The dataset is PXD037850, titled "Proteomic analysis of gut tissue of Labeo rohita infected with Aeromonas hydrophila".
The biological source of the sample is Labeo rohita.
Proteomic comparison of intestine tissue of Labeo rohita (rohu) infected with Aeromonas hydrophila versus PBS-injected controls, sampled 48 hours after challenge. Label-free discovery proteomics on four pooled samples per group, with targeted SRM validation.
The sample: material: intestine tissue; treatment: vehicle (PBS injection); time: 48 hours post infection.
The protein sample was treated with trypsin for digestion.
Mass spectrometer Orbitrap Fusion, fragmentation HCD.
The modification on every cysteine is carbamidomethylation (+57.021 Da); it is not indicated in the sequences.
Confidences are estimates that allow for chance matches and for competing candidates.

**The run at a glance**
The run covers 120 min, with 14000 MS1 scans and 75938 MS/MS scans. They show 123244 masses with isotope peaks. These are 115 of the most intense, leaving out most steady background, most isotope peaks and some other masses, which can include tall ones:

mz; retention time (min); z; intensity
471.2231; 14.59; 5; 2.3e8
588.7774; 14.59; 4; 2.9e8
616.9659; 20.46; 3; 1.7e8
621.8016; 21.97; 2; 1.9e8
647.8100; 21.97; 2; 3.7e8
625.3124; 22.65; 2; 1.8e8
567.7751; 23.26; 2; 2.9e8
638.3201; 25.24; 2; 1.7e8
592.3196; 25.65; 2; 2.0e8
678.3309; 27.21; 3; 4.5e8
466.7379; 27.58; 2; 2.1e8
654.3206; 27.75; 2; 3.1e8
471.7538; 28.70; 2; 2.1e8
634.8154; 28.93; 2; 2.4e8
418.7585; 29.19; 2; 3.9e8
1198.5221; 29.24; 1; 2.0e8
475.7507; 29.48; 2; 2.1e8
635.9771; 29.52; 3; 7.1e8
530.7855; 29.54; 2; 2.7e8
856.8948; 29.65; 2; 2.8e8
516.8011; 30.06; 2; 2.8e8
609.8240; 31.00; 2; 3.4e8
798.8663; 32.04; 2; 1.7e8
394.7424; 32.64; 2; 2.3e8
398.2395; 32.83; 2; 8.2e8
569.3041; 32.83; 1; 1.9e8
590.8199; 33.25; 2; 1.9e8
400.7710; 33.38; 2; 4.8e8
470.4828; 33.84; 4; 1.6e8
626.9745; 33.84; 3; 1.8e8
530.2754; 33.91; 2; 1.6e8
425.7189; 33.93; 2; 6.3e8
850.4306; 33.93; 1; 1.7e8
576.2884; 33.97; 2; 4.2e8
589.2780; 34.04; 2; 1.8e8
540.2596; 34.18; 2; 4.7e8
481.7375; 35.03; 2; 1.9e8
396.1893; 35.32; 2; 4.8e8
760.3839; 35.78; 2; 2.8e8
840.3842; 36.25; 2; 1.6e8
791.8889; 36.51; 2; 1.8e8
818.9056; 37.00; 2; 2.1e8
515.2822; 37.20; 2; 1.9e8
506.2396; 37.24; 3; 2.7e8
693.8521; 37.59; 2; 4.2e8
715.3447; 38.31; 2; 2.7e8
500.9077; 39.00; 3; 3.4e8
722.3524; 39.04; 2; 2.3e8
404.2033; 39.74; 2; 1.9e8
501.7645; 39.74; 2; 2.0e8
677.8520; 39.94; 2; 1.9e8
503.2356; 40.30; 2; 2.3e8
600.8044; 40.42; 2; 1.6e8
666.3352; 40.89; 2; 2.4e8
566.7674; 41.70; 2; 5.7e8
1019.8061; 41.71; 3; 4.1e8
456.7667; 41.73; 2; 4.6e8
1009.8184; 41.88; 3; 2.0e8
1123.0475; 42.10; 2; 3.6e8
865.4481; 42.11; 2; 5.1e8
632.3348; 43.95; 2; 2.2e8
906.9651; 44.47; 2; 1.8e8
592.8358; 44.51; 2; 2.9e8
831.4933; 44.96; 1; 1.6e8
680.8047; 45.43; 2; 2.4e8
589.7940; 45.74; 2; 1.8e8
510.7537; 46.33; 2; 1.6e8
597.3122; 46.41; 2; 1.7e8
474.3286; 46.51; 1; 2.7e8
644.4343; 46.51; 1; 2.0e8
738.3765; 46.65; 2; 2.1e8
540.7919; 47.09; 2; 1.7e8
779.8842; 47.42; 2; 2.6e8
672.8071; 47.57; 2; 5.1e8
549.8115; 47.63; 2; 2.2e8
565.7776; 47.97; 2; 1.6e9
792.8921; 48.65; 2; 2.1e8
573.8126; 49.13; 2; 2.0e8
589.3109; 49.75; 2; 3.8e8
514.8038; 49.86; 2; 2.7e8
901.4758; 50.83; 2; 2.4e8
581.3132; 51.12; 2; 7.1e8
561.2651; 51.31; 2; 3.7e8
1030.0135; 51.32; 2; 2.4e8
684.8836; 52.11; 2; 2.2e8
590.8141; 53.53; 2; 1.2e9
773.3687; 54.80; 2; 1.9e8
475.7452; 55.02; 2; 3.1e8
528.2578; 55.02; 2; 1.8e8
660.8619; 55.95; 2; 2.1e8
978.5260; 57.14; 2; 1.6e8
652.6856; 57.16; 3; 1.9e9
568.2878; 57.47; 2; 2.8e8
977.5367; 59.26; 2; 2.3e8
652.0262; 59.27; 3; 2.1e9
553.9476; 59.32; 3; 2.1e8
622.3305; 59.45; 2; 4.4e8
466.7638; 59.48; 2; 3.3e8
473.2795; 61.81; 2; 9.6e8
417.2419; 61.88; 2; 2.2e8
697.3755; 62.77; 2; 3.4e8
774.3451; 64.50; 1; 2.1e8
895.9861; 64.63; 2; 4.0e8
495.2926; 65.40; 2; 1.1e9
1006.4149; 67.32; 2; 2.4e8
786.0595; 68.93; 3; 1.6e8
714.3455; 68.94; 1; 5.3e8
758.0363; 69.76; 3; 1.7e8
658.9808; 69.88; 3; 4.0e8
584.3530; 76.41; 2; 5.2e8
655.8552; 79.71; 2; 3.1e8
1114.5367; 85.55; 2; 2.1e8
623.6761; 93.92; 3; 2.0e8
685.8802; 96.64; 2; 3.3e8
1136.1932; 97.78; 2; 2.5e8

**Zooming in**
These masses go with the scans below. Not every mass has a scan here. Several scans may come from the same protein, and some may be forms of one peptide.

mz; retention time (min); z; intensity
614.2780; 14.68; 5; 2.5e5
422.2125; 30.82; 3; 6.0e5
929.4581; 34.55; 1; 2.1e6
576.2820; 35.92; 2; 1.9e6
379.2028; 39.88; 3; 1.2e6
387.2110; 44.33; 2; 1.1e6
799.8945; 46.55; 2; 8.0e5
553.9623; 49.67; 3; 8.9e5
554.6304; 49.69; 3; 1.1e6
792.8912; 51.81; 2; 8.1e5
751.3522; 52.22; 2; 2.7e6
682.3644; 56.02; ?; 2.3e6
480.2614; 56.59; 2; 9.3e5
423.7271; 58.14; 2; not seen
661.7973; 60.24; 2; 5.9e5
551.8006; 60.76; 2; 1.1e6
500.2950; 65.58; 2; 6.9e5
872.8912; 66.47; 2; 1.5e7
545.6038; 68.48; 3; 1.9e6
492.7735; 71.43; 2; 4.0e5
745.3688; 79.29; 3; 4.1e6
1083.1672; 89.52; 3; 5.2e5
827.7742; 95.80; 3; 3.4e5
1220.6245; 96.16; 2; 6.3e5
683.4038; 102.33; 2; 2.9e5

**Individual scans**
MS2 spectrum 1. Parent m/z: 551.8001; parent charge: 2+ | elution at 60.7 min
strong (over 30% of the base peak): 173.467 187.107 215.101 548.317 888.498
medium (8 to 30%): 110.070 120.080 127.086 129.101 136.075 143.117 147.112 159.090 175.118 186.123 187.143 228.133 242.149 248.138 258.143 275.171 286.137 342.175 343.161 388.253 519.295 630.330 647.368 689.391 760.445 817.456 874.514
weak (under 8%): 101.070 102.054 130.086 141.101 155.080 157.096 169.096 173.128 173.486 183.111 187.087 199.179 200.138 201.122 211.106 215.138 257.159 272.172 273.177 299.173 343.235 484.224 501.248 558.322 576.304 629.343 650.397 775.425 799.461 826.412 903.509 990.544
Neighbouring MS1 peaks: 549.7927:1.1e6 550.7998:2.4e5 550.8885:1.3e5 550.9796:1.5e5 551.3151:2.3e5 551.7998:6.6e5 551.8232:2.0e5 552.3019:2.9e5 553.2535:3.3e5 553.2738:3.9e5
Peak assignments:
m/z 147.112: y1 +K
m/z 275.171: y2 +Q
m/z 388.253: y3 +L
m/z 519.295: y4 +M
m/z 760.445: y6 +IQ
m/z 817.456: y7 +G
m/z 888.498: y8 +A
m/z 215.101: b2 +DV
m/z 286.137: b3 +A
m/z 343.161: b4 +G
m/z 129.101: y1-H2O
m/z 130.086: y1-NH3
m/z 257.159: y2-H2O
m/z 630.330: y5-NH3
m/z 187.107: a2
m/z 258.143: a3
m/z 228.133: internal-VAG
m/z 242.149: internal-IQ
m/z 299.173: internal-GIQ
m/z 501.248: internal-QMLQ
m/z 101.070: imm(Q)
Plausible peptides:
1. DVAGIQMLQK	99%

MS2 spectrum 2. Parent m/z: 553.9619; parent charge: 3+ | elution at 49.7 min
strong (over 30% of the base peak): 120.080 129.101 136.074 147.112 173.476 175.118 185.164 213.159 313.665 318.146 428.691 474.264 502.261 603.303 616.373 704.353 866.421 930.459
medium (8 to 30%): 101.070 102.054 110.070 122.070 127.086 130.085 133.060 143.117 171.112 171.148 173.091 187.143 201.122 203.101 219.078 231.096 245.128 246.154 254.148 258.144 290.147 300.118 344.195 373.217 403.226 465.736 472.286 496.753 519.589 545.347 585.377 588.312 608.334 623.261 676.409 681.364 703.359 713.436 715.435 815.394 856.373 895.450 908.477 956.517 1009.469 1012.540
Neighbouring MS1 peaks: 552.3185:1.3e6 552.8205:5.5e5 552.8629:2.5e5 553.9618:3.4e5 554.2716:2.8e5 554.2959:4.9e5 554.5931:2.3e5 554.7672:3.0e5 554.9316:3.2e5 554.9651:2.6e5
Peak assignments:
m/z 175.118: y1 +R
m/z 290.147: y2 +D
m/z 403.226: y3 +I
m/z 474.264: y4 +A
m/z 603.303: y5 +E
m/z 704.353: y6 +T
m/z 373.217: b3 +KPF
m/z 472.286: b4 +V
m/z 585.377: b5 +L
m/z 713.436: b6 +Q
m/z 956.517: b8 +DQ
m/z 815.394: y7-NH3
m/z 344.195: internal-PFV
m/z 101.070: imm(Q)
m/z 102.054: imm(E)
m/z 120.080: imm(F)
Plausible peptides:
1. KPFVLQDQTEAIDR	99%

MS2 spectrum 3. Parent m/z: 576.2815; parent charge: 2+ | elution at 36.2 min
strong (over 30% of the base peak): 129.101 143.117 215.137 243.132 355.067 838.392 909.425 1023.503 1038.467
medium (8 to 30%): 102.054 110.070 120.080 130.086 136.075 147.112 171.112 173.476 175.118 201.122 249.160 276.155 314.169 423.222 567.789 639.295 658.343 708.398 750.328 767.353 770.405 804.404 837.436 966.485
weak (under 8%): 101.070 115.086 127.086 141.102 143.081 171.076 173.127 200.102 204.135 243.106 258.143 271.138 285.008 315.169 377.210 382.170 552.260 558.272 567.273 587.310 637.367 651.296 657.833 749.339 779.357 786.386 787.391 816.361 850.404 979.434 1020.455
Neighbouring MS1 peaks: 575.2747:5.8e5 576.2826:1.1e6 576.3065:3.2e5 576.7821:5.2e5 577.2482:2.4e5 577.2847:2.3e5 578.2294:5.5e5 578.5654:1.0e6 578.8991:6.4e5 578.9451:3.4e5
Peak assignments:
m/z 147.112: y1 +K
m/z 276.155: y2 +E
m/z 423.222: y3 +F
m/z 552.260: y4 +E
m/z 639.295: y5 +S
m/z 767.353: y6 +Q
m/z 838.392: y7 +A
m/z 909.425: y8 +A
m/z 1038.467: y9 +E
m/z 243.132: b2 +IE
m/z 314.169: b3 +A
m/z 129.101: y1-H2O
m/z 130.086: y1-NH3
m/z 258.143: y2-H2O
m/z 749.339: y6-H2O
m/z 750.328: y6-NH3
m/z 1020.455: y9-H2O
m/z 215.137: a2
m/z 567.273: p-H2O(2+)
m/z 115.086: internal-AA-CO
m/z 143.081: internal-AA
m/z 200.102: internal-AQ
m/z 271.138: internal-AAQ
m/z 101.070: imm(Q)
m/z 102.054: imm(E)
m/z 120.080: imm(F)
Plausible peptides:
1. IEAAQSEFEK	99%

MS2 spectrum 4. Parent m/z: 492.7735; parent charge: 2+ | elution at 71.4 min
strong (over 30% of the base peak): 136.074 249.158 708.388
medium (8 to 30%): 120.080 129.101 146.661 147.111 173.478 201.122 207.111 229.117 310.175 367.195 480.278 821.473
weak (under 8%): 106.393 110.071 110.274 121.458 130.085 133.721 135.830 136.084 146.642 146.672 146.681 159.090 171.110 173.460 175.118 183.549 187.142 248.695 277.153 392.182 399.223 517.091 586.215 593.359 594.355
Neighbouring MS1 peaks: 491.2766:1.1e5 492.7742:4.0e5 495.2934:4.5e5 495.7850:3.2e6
Peak assignments:
m/z 147.111: y1 +K
m/z 310.175: y2 +Y
m/z 367.195: y3 +G
m/z 480.278: y4 +L
m/z 593.359: y5 +L
m/z 708.388: y6 +D
m/z 821.473: y7 +L
m/z 277.153: b2 +YL
m/z 392.182: b3 +D
m/z 129.101: y1-H2O
m/z 130.085: y1-NH3
m/z 249.158: a2
m/z 171.110: internal-LG
m/z 201.122: internal-LD-CO
m/z 229.117: internal-LD
m/z 399.223: internal-DLLG
m/z 136.074: imm(Y)
Plausible peptides:
1. YLDLLGYK	99%

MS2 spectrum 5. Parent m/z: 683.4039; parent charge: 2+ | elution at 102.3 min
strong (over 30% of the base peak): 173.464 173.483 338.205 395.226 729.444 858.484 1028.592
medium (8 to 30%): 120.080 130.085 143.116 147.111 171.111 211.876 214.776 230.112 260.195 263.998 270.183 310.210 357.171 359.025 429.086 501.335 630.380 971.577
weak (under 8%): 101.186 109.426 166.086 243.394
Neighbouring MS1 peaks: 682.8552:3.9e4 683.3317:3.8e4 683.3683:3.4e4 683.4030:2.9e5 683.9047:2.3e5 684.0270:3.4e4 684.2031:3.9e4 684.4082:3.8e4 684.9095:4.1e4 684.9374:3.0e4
Peak assignments:
m/z 147.111: y1 +K
m/z 260.195: y2 +I
m/z 501.335: y4 +QL
m/z 630.380: y5 +E
m/z 729.444: y6 +V
m/z 858.484: y7 +E
m/z 971.577: y8 +L
m/z 1028.592: y9 +G
m/z 338.205: b3 +[Gln->pyro-Glu]-QLI
m/z 395.226: b4 +G
m/z 130.085: y1-NH3
m/z 310.210: a3
m/z 143.116: internal-IG-CO
m/z 171.111: internal-IG
m/z 357.171: internal-VEQ
Plausible peptides:
1. [Gln->pyro-Glu]-QLIGLEVEQLIK	99%

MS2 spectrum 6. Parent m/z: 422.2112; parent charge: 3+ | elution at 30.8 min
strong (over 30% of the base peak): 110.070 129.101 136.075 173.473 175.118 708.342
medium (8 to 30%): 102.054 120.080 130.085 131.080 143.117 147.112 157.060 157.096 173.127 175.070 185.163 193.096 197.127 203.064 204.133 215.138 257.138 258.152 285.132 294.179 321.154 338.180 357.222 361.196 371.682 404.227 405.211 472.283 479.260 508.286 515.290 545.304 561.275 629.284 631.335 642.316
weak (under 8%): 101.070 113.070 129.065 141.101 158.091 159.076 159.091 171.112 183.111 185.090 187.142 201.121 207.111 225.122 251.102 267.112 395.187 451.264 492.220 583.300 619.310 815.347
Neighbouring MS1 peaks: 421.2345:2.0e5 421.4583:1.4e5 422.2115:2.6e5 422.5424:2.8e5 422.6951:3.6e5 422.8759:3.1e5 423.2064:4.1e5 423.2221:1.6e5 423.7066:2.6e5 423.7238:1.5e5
Peak assignments: none made
Plausible peptides: no peptide assigned

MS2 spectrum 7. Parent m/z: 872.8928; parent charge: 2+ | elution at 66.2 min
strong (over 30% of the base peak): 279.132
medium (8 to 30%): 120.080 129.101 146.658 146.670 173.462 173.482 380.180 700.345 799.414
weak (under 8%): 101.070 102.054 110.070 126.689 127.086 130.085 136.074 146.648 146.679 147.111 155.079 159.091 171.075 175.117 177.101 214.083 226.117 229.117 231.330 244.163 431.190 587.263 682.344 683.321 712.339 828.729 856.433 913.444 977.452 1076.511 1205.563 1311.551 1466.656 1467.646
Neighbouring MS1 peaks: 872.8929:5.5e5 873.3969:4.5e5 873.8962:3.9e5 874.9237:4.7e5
Peak assignments: none made
Plausible peptides: none found

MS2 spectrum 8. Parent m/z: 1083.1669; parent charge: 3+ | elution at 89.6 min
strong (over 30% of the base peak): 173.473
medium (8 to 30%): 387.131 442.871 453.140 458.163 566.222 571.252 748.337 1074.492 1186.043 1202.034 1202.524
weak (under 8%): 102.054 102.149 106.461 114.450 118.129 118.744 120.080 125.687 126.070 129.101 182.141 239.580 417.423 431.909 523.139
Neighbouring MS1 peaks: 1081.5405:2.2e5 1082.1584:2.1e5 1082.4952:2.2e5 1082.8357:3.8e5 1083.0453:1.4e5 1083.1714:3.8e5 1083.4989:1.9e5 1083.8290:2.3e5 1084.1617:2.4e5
Peak assignments: none made
Plausible peptides: no confident match

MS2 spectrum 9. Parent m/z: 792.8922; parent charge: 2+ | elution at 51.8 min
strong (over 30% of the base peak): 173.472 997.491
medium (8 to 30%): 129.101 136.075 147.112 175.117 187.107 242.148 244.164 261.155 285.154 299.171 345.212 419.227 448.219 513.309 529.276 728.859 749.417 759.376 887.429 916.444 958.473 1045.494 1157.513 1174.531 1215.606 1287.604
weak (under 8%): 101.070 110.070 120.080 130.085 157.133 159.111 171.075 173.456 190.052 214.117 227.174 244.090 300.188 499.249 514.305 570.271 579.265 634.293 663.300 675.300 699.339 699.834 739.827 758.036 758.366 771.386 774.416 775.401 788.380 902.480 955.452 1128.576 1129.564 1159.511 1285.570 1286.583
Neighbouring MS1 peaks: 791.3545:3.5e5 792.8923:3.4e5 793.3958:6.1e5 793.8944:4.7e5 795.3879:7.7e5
Peak assignments:
m/z 175.117: y1 +R
m/z 513.309: y4 +PQI
m/z 771.386: y6 +EE
m/z 997.491: y8 +PE
m/z 499.249: y8(2+)
m/z 1157.513: y9 +C
m/z 579.265: y9(2+)
m/z 1285.570: y10 +Q
m/z 699.834: y11(2+) +L
m/z 187.107: b2 +SV
m/z 300.188: b3 +L
m/z 634.293: y10-H2O(2+)
m/z 570.271: b5-H2O
m/z 159.111: a2
m/z 101.070: imm(Q)
m/z 1286.583: y10 iso1
Plausible peptides:
1. SVLQCPEEEPQIR	85%
2. another sequence or form	15%
Likely co-fragmented peptide: VAQLEEQLEQENR (2+), giving b3 299.171, y5 675.300, y6 788.380, y7 916.444, y10 1287.604

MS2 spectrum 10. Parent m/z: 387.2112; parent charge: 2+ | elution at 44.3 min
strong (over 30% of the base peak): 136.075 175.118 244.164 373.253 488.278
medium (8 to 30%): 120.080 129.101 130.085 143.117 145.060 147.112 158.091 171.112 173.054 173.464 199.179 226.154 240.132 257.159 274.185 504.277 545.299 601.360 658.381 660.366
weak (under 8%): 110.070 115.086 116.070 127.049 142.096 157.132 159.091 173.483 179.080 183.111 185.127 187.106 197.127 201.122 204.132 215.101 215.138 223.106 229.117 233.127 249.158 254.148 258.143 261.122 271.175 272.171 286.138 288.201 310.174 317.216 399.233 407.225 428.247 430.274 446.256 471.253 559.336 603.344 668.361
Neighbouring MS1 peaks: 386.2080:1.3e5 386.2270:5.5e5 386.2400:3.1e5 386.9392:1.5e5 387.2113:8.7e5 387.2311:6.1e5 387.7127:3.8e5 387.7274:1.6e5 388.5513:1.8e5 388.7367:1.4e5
Peak assignments:
m/z 175.118: y1 +R
m/z 274.185: y2 +V
m/z 373.253: y3 +V
m/z 488.278: y4 +D
m/z 601.360: y5 +L
m/z 658.381: y6 +G
m/z 173.054: b2 +DG
m/z 286.138: b3 +L
m/z 158.091: y1-NH3
m/z 257.159: y2-NH3
m/z 471.253: y4-NH3
m/z 145.060: a2
m/z 258.143: a3
Plausible peptides:
1. DGLDVVR	99%

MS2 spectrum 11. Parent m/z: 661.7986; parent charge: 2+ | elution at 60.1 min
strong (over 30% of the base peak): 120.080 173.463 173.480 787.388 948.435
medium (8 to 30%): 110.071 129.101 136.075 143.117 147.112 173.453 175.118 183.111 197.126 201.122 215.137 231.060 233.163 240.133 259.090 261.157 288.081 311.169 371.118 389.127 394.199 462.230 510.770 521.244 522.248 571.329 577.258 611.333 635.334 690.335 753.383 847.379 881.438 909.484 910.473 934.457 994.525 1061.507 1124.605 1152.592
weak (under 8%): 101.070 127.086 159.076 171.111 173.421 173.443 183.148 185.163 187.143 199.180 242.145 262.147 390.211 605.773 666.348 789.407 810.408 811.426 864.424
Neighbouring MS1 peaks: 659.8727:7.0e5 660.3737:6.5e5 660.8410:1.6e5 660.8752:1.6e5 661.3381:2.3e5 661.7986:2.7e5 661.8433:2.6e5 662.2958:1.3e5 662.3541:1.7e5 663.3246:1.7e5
Peak assignments:
m/z 175.118: y1 +R
m/z 462.230: y4 +SEA
m/z 577.258: y5 +D
m/z 690.335: y6 +L
m/z 787.388: y7 +P
m/z 394.199: y7(2+)
m/z 934.457: y8 +F
m/z 231.060: b2 +DD
m/z 288.081: b3 +G
m/z 389.127: b4 +T
m/z 371.118: b4-H2O
m/z 120.080: imm(F)
Plausible peptides:
1. DDGTFPLDSEAR	99%

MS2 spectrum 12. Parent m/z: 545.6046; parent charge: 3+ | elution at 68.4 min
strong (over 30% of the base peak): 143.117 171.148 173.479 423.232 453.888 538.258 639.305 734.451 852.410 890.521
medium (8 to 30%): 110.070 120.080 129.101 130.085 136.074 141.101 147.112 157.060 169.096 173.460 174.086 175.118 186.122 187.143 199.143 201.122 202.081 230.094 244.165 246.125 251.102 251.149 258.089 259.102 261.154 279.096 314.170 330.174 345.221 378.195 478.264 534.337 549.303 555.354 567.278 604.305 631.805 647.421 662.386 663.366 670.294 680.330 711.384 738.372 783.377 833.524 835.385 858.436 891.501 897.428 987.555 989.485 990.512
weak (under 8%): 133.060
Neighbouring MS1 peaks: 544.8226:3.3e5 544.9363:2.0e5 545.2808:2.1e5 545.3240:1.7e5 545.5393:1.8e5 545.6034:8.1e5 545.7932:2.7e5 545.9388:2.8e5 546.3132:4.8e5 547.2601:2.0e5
Peak assignments: none made
Plausible peptides: unassigned

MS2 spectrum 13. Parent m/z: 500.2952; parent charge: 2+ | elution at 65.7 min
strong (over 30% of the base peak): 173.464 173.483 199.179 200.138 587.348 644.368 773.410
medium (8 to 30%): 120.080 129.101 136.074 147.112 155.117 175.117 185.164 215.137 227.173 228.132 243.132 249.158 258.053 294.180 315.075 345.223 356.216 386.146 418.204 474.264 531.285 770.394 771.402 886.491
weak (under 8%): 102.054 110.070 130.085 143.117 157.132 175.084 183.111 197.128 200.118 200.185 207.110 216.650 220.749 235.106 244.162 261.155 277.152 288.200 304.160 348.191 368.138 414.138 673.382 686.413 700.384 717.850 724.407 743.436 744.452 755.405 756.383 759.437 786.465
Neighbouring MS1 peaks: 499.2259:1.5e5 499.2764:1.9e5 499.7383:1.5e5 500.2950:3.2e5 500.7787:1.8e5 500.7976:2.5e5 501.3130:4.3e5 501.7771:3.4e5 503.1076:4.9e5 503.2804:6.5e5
Peak assignments:
m/z 175.117: y1 +R
m/z 304.160: y2 +E
m/z 418.204: y3 +N
m/z 531.285: y4 +L
m/z 644.368: y5 +L
m/z 773.410: y6 +E
m/z 886.491: y7 +L
m/z 227.173: b2 +LL
m/z 356.216: b3 +E
m/z 755.405: y6-H2O
m/z 756.383: y6-NH3
m/z 199.179: a2
m/z 200.138: internal-LN-CO
m/z 215.137: internal-LE-CO
m/z 228.132: internal-LN
m/z 243.132: internal-LE
m/z 102.054: imm(E)
m/z 200.185: a2 iso1
Plausible peptides:
1. LLELLNER	99%

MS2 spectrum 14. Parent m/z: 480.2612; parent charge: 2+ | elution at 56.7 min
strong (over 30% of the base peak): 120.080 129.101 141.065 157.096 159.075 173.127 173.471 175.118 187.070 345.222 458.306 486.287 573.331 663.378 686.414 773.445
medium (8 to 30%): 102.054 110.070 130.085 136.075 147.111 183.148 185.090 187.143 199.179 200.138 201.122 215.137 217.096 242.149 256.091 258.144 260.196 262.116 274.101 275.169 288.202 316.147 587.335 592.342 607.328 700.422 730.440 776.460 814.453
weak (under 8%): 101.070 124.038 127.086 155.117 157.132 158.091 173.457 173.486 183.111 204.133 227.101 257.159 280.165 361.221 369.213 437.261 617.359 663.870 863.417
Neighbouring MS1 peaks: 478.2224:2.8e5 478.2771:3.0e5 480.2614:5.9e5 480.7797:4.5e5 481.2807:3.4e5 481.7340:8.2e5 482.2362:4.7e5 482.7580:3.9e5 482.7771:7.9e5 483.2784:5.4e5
Peak assignments:
m/z 175.118: y1 +R
m/z 288.202: y2 +L
m/z 345.222: y3 +G
m/z 458.306: y4 +L
m/z 573.331: y5 +D
m/z 686.414: y6 +L
m/z 773.445: y7 +S
m/z 187.070: b2 +GE
m/z 274.101: b3 +S
m/z 158.091: y1-NH3
m/z 256.091: b3-H2O
m/z 159.075: a2
m/z 316.147: internal-SLD
m/z 102.054: imm(E)
Plausible peptides:
1. GESLDLGLR	99%
Likely co-fragmented peptide: SPIAGFLQK (2+), giving y1 147.111, b2 185.090, y2 275.169, b4 369.213, y5 592.342, y6 663.378, y7 776.460

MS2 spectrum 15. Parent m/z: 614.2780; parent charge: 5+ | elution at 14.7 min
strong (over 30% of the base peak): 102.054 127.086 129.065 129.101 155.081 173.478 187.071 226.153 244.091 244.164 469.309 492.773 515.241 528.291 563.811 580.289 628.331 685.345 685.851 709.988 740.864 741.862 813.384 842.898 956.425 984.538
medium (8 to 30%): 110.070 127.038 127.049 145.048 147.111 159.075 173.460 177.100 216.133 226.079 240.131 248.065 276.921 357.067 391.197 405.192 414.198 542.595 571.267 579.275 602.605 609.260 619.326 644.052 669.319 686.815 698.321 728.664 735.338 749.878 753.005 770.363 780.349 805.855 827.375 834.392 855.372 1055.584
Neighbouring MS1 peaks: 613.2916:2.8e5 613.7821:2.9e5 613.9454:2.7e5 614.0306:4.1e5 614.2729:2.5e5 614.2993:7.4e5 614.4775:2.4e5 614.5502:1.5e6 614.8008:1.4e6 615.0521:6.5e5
Peak assignments: none made
Plausible peptides: none found

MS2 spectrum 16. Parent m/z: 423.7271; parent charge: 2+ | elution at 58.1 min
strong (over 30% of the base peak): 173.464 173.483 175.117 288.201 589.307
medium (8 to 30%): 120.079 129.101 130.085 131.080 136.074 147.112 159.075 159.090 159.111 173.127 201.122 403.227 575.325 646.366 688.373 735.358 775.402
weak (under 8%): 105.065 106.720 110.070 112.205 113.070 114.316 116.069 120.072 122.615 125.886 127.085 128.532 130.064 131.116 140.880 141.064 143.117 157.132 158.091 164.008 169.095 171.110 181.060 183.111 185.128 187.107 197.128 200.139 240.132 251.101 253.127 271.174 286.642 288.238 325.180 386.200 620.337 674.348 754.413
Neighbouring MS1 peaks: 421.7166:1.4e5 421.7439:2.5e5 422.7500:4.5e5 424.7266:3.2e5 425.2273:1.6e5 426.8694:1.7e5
Peak assignments:
m/z 175.117: y1 +R
m/z 288.201: y2 +L
m/z 403.227: y3 +D
m/z 589.307: y4 +W
m/z 688.373: y5 +V
m/z 775.402: y6 +S
m/z 159.075: b2 +AS
m/z 158.091: y1-NH3
m/z 271.174: y2-NH3
m/z 386.200: y3-NH3
m/z 286.642: y4-NH3(2+)
m/z 141.064: b2-H2O
m/z 240.132: b3-H2O
m/z 131.080: a2
m/z 159.111: internal-SV-CO
m/z 169.095: internal-SV-H2O
m/z 187.107: internal-SV
m/z 159.090: imm(W)
Plausible peptides:
1. ASVWDLR	99%

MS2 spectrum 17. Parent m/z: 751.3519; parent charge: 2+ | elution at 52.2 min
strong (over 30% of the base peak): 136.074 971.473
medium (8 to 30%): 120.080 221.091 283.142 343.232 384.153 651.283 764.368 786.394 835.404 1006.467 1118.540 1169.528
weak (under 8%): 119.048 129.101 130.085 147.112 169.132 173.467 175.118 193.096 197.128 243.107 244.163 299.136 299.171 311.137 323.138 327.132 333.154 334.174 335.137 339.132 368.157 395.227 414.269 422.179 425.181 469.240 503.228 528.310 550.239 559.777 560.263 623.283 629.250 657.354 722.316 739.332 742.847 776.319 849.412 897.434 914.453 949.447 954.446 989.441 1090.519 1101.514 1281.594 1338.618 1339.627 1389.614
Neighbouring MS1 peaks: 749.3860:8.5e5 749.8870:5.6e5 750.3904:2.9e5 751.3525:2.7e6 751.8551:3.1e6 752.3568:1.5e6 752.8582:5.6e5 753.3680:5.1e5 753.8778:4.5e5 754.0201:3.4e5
Peak assignments:
m/z 147.112: y1 +K
m/z 343.232: y3 +PV
m/z 414.269: y4 +A
m/z 528.310: y5 +N
m/z 657.354: y6 +E
m/z 786.394: y7 +E
m/z 914.453: y8 +Q
m/z 971.473: y9 +G
m/z 1118.540: y10 +F
m/z 559.777: y10(2+)
m/z 1281.594: y11 +Y
m/z 1338.618: y12 +G
m/z 221.091: b2 +YG
m/z 384.153: b3 +Y
m/z 129.101: y1-H2O
m/z 130.085: y1-NH3
m/z 897.434: y8-NH3
m/z 954.446: y9-NH3
m/z 1101.514: y10-NH3
m/z 193.096: a2
m/z 169.132: internal-PV-CO
m/z 197.128: internal-PV
m/z 283.142: internal-YF-CO
m/z 311.137: internal-YF
m/z 333.154: internal-FGQ
m/z 368.157: internal-GYF
m/z 425.181: internal-GYFG
m/z 120.080: imm(F)
m/z 136.074: imm(Y)
m/z 1339.627: y12 iso1
Plausible peptides:
1. YGYFGQEENAPVK	99%

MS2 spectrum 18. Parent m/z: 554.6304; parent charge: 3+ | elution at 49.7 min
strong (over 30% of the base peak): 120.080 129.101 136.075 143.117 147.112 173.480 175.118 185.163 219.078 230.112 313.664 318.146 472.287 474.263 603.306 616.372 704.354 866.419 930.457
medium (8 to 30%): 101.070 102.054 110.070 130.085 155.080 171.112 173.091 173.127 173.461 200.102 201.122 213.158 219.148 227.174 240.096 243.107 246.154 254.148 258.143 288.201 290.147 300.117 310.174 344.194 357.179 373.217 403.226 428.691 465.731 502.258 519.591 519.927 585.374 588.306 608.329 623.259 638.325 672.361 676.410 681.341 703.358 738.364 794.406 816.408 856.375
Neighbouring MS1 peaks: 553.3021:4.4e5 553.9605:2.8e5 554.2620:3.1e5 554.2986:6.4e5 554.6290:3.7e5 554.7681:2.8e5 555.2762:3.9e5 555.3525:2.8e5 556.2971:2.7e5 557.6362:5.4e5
Peak assignments:
m/z 175.118: y1 +R
m/z 290.147: y2 +D
m/z 403.226: y3 +I
m/z 474.263: y4 +A
m/z 603.306: y5 +E
m/z 704.354: y6 +T
m/z 373.217: b3 +KPF
m/z 472.287: b4 +V
m/z 585.374: b5 +L
m/z 101.070: imm(Q)
m/z 102.054: imm(E)
m/z 120.080: imm(F)
Plausible peptides:
1. KPFVLQDQTEAIDR selected as M+2	99%

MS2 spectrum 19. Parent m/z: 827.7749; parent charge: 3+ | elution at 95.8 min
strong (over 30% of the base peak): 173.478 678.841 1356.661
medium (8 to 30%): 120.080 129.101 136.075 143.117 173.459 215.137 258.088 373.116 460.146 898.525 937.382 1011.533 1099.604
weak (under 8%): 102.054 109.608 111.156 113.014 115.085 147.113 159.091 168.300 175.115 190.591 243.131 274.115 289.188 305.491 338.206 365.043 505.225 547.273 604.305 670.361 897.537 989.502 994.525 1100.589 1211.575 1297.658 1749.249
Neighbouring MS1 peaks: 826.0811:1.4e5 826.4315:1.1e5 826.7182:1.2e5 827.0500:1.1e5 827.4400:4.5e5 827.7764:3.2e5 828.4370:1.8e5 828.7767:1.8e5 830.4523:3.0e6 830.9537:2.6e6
Peak assignments:
m/z 147.113: y1 +K
m/z 289.188: y3 +AA
m/z 897.537: y9
m/z 1099.604: y11 +DS
m/z 1356.661: y13 +PC
m/z 678.841: y13(2+)
m/z 243.131: b2 +EI
m/z 670.361: b6
m/z 1011.533: b10
m/z 129.101: y1-H2O
m/z 338.206: b3-H2O
m/z 994.525: b10-NH3
m/z 102.054: a1
m/z 215.137: a2
m/z 373.116: internal-PCD
m/z 460.146: internal-PCDS
Plausible peptides:
1. EILSQVGLNGIPCDSPVADLIAAK selected as M+1	90%

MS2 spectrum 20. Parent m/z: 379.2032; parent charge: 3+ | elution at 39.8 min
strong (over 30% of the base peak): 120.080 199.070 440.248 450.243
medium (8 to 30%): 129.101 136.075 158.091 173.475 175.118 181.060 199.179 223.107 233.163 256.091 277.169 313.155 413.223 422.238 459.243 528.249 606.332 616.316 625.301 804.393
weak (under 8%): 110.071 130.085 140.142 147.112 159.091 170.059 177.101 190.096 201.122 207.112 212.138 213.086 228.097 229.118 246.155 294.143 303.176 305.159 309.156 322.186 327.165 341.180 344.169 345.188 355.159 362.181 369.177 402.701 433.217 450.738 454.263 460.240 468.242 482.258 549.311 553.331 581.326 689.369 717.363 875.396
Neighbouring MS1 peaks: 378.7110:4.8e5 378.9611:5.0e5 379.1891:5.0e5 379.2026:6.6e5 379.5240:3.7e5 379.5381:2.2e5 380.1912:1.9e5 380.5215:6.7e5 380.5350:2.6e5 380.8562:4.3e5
Peak assignments:
m/z 175.118: y1 +R
m/z 246.155: y2 +A
m/z 413.223: b4
m/z 207.112: b4(2+)
m/z 528.249: b5 +D
m/z 158.091: y1-NH3
Plausible peptides:
1. AGQRDAPPPAR	50%
2. another sequence or form	50%

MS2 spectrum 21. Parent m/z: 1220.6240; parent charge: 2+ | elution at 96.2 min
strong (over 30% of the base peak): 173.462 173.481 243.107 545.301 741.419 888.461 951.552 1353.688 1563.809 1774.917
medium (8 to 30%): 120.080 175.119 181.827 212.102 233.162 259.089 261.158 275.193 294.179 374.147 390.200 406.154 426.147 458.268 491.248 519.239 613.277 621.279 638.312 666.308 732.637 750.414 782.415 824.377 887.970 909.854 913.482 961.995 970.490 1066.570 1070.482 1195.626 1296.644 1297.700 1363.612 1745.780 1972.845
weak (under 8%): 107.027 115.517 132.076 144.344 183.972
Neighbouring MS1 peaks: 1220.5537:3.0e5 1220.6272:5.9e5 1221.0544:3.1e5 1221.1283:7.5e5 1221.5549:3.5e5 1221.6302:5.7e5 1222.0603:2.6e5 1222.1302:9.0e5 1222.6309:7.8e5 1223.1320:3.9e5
Peak assignments:
m/z 175.119: y1 +R
m/z 458.268: y4 +PVS
m/z 545.301: y5 +S
m/z 741.419: y7 +PV
m/z 951.552: y9 +PL
m/z 1066.570: y10 +D
m/z 1195.626: y11 +E
m/z 1353.688: y13 +GT
m/z 1563.809: y15 +PL
m/z 782.415: y15(2+)
m/z 1774.917: y17 +PN
m/z 887.970: y17(2+)
m/z 261.158: b2 +FL
m/z 390.200: b3 +E
m/z 519.239: b4 +E
m/z 666.308: b5 +F
m/z 233.162: a2
m/z 491.248: a4
m/z 638.312: a5
m/z 212.102: internal-PN
m/z 259.089: internal-EE
m/z 406.154: internal-EEF
m/z 613.277: internal-PLGTED
m/z 120.080: imm(F)
Plausible peptides:
1. FLEEFPNPLGTEDPLPVSPVSR	99%

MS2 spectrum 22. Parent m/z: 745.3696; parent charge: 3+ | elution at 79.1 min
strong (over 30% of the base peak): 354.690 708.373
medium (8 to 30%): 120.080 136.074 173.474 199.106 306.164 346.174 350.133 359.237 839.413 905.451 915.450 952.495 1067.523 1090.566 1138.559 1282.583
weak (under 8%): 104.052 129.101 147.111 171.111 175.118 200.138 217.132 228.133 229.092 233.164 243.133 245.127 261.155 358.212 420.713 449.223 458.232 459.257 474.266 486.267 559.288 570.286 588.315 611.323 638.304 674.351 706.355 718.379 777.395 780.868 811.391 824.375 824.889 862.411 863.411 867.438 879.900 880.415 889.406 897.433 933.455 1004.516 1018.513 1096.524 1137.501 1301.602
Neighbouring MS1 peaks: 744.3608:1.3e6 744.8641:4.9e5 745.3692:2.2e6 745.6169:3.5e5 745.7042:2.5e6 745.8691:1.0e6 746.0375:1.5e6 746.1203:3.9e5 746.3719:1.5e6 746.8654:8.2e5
Peak assignments:
m/z 175.118: y1 +R
m/z 359.237: y3 +LA
m/z 474.266: y4 +D
m/z 611.323: y5 +H
m/z 306.164: y5(2+)
m/z 708.373: y6 +P
m/z 354.690: y6(2+)
m/z 839.413: y7 +M
m/z 952.495: y8 +L
m/z 1067.523: y9 +D
m/z 1138.559: y10 +A
m/z 780.868: y14(2+)
m/z 199.106: b2 +TP
m/z 346.174: b3 +F
m/z 459.257: b4 +L
m/z 674.351: b6 +QS
m/z 933.455: b9 +GTT
m/z 1096.524: b10 +Y
m/z 1282.583: b12 +AD
m/z 879.900: y16-NH3(2+)
m/z 570.286: b5-NH3
m/z 915.450: b9-H2O
m/z 171.111: a2
m/z 217.132: internal-PF-CO
m/z 245.127: internal-PF
m/z 350.133: internal-YAD
m/z 358.212: internal-PFL
m/z 486.267: internal-PFLQ
m/z 104.052: imm(M)
m/z 120.080: imm(F)
m/z 136.074: imm(Y)
Plausible peptides:
1. TPFLQSGTTYADLMPHDLAR	99%

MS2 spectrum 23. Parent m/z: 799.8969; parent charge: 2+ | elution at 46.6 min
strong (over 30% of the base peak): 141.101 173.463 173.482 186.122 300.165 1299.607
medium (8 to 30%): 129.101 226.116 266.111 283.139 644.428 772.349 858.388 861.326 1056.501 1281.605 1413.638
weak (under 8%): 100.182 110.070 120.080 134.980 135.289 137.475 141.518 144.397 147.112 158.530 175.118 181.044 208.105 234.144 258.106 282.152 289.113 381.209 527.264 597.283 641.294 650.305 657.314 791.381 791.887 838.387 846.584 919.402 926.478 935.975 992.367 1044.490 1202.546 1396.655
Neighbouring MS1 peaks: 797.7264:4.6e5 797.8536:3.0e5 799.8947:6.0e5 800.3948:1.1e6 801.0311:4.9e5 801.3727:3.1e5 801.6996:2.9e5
Peak assignments: none made
Plausible peptides: unidentified

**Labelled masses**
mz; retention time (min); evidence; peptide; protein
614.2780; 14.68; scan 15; no label; -
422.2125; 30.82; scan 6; no label; -
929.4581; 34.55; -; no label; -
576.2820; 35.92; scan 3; IEAAQSEFEK; Protein transport protein Sec31A (A0A498M2A4)
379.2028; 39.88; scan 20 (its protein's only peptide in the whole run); AGQRDAPPPAR (uncertain); DENN domain-containing protein 4B (A0ABQ8LWP3), if the peptide is right (rests on one peptide)
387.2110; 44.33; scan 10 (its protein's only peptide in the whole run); DGLDVVR; Peptidyl-prolyl cis-trans isomerase (A0A498LM82) (rests on one peptide)
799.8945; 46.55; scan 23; no label; -
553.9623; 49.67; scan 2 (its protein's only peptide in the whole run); KPFVLQDQTEAIDR; 3-hydroxyisobutyryl-CoA hydrolase (A0A498NHU6) (rests on one peptide)
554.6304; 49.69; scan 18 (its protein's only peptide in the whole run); KPFVLQDQTEAIDR selected as M+2; 3-hydroxyisobutyryl-CoA hydrolase (A0A498NHU6) (rests on one peptide)
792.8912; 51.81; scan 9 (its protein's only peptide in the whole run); SVLQCPEEEPQIR; Protein O-glucosyltransferase 3 (A0ABQ8LJT0) (rests on one peptide)
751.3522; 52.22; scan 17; YGYFGQEENAPVK; N-acylneuraminate cytidylyltransferase B (A0ABQ8LE36)
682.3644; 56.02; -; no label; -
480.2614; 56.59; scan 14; GESLDLGLR; Protein phosphatase 1E (A0A498LFN2)
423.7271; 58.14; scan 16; ASVWDLR; Protein transport protein Sec31A (A0A498M2A4)
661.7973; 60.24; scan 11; DDGTFPLDSEAR; DEP domain-containing mTOR-interacting isoform X1 (A0A498N5V1)
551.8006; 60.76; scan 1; DVAGIQMLQK; N-acylneuraminate cytidylyltransferase B (A0ABQ8LE36)
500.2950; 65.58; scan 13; LLELLNER; DEP domain-containing mTOR-interacting isoform X1 (A0A498N5V1)
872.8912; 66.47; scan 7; no label; -
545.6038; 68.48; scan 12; no label; -
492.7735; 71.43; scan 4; YLDLLGYK; Protein transport protein Sec31A (A0A498M2A4)
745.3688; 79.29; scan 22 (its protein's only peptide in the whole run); TPFLQSGTTYADLMPHDLAR; Trifunctional enzyme subunit beta, mitochondrial (A0A498NK83) (rests on one peptide)
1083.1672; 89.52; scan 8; no label; -
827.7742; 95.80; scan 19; EILSQVGLNGIPCDSPVADLIAAK selected as M+1; N-acylneuraminate cytidylyltransferase B (A0ABQ8LE36)
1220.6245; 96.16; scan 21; FLEEFPNPLGTEDPLPVSPVSR; Protein phosphatase 1E (A0A498LFN2)
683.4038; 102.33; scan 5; [Gln->pyro-Glu]-QLIGLEVEQLIK; N-acylneuraminate cytidylyltransferase B (A0ABQ8LE36)

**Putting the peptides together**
- Scans 1, 5, 17 and 19: 4 peptides of N-acylneuraminate cytidylyltransferase B (H4Q32_018702, A0ABQ8LE36). These scans cover residues 25-37, 68-77, 113-124 and 144-167 of its 207 residues.
- Scans 3, 4 and 16: 3 peptides of Protein transport protein Sec31A (ROHU_010411, A0A498M2A4). These scans cover residues 161-167, 458-467 and 485-492 of its 1359 residues.
- Scans 11 and 13: 2 peptides of DEP domain-containing mTOR-interacting isoform X1 (ROHU_019517, A0A498N5V1). These scans cover residues 115-126 and 222-229 of its 358 residues.
- Scans 14 and 21: 2 peptides of Protein phosphatase 1E (ROHU_032459, A0A498LFN2). These scans cover residues 13-34 and 43-51 of its 506 residues.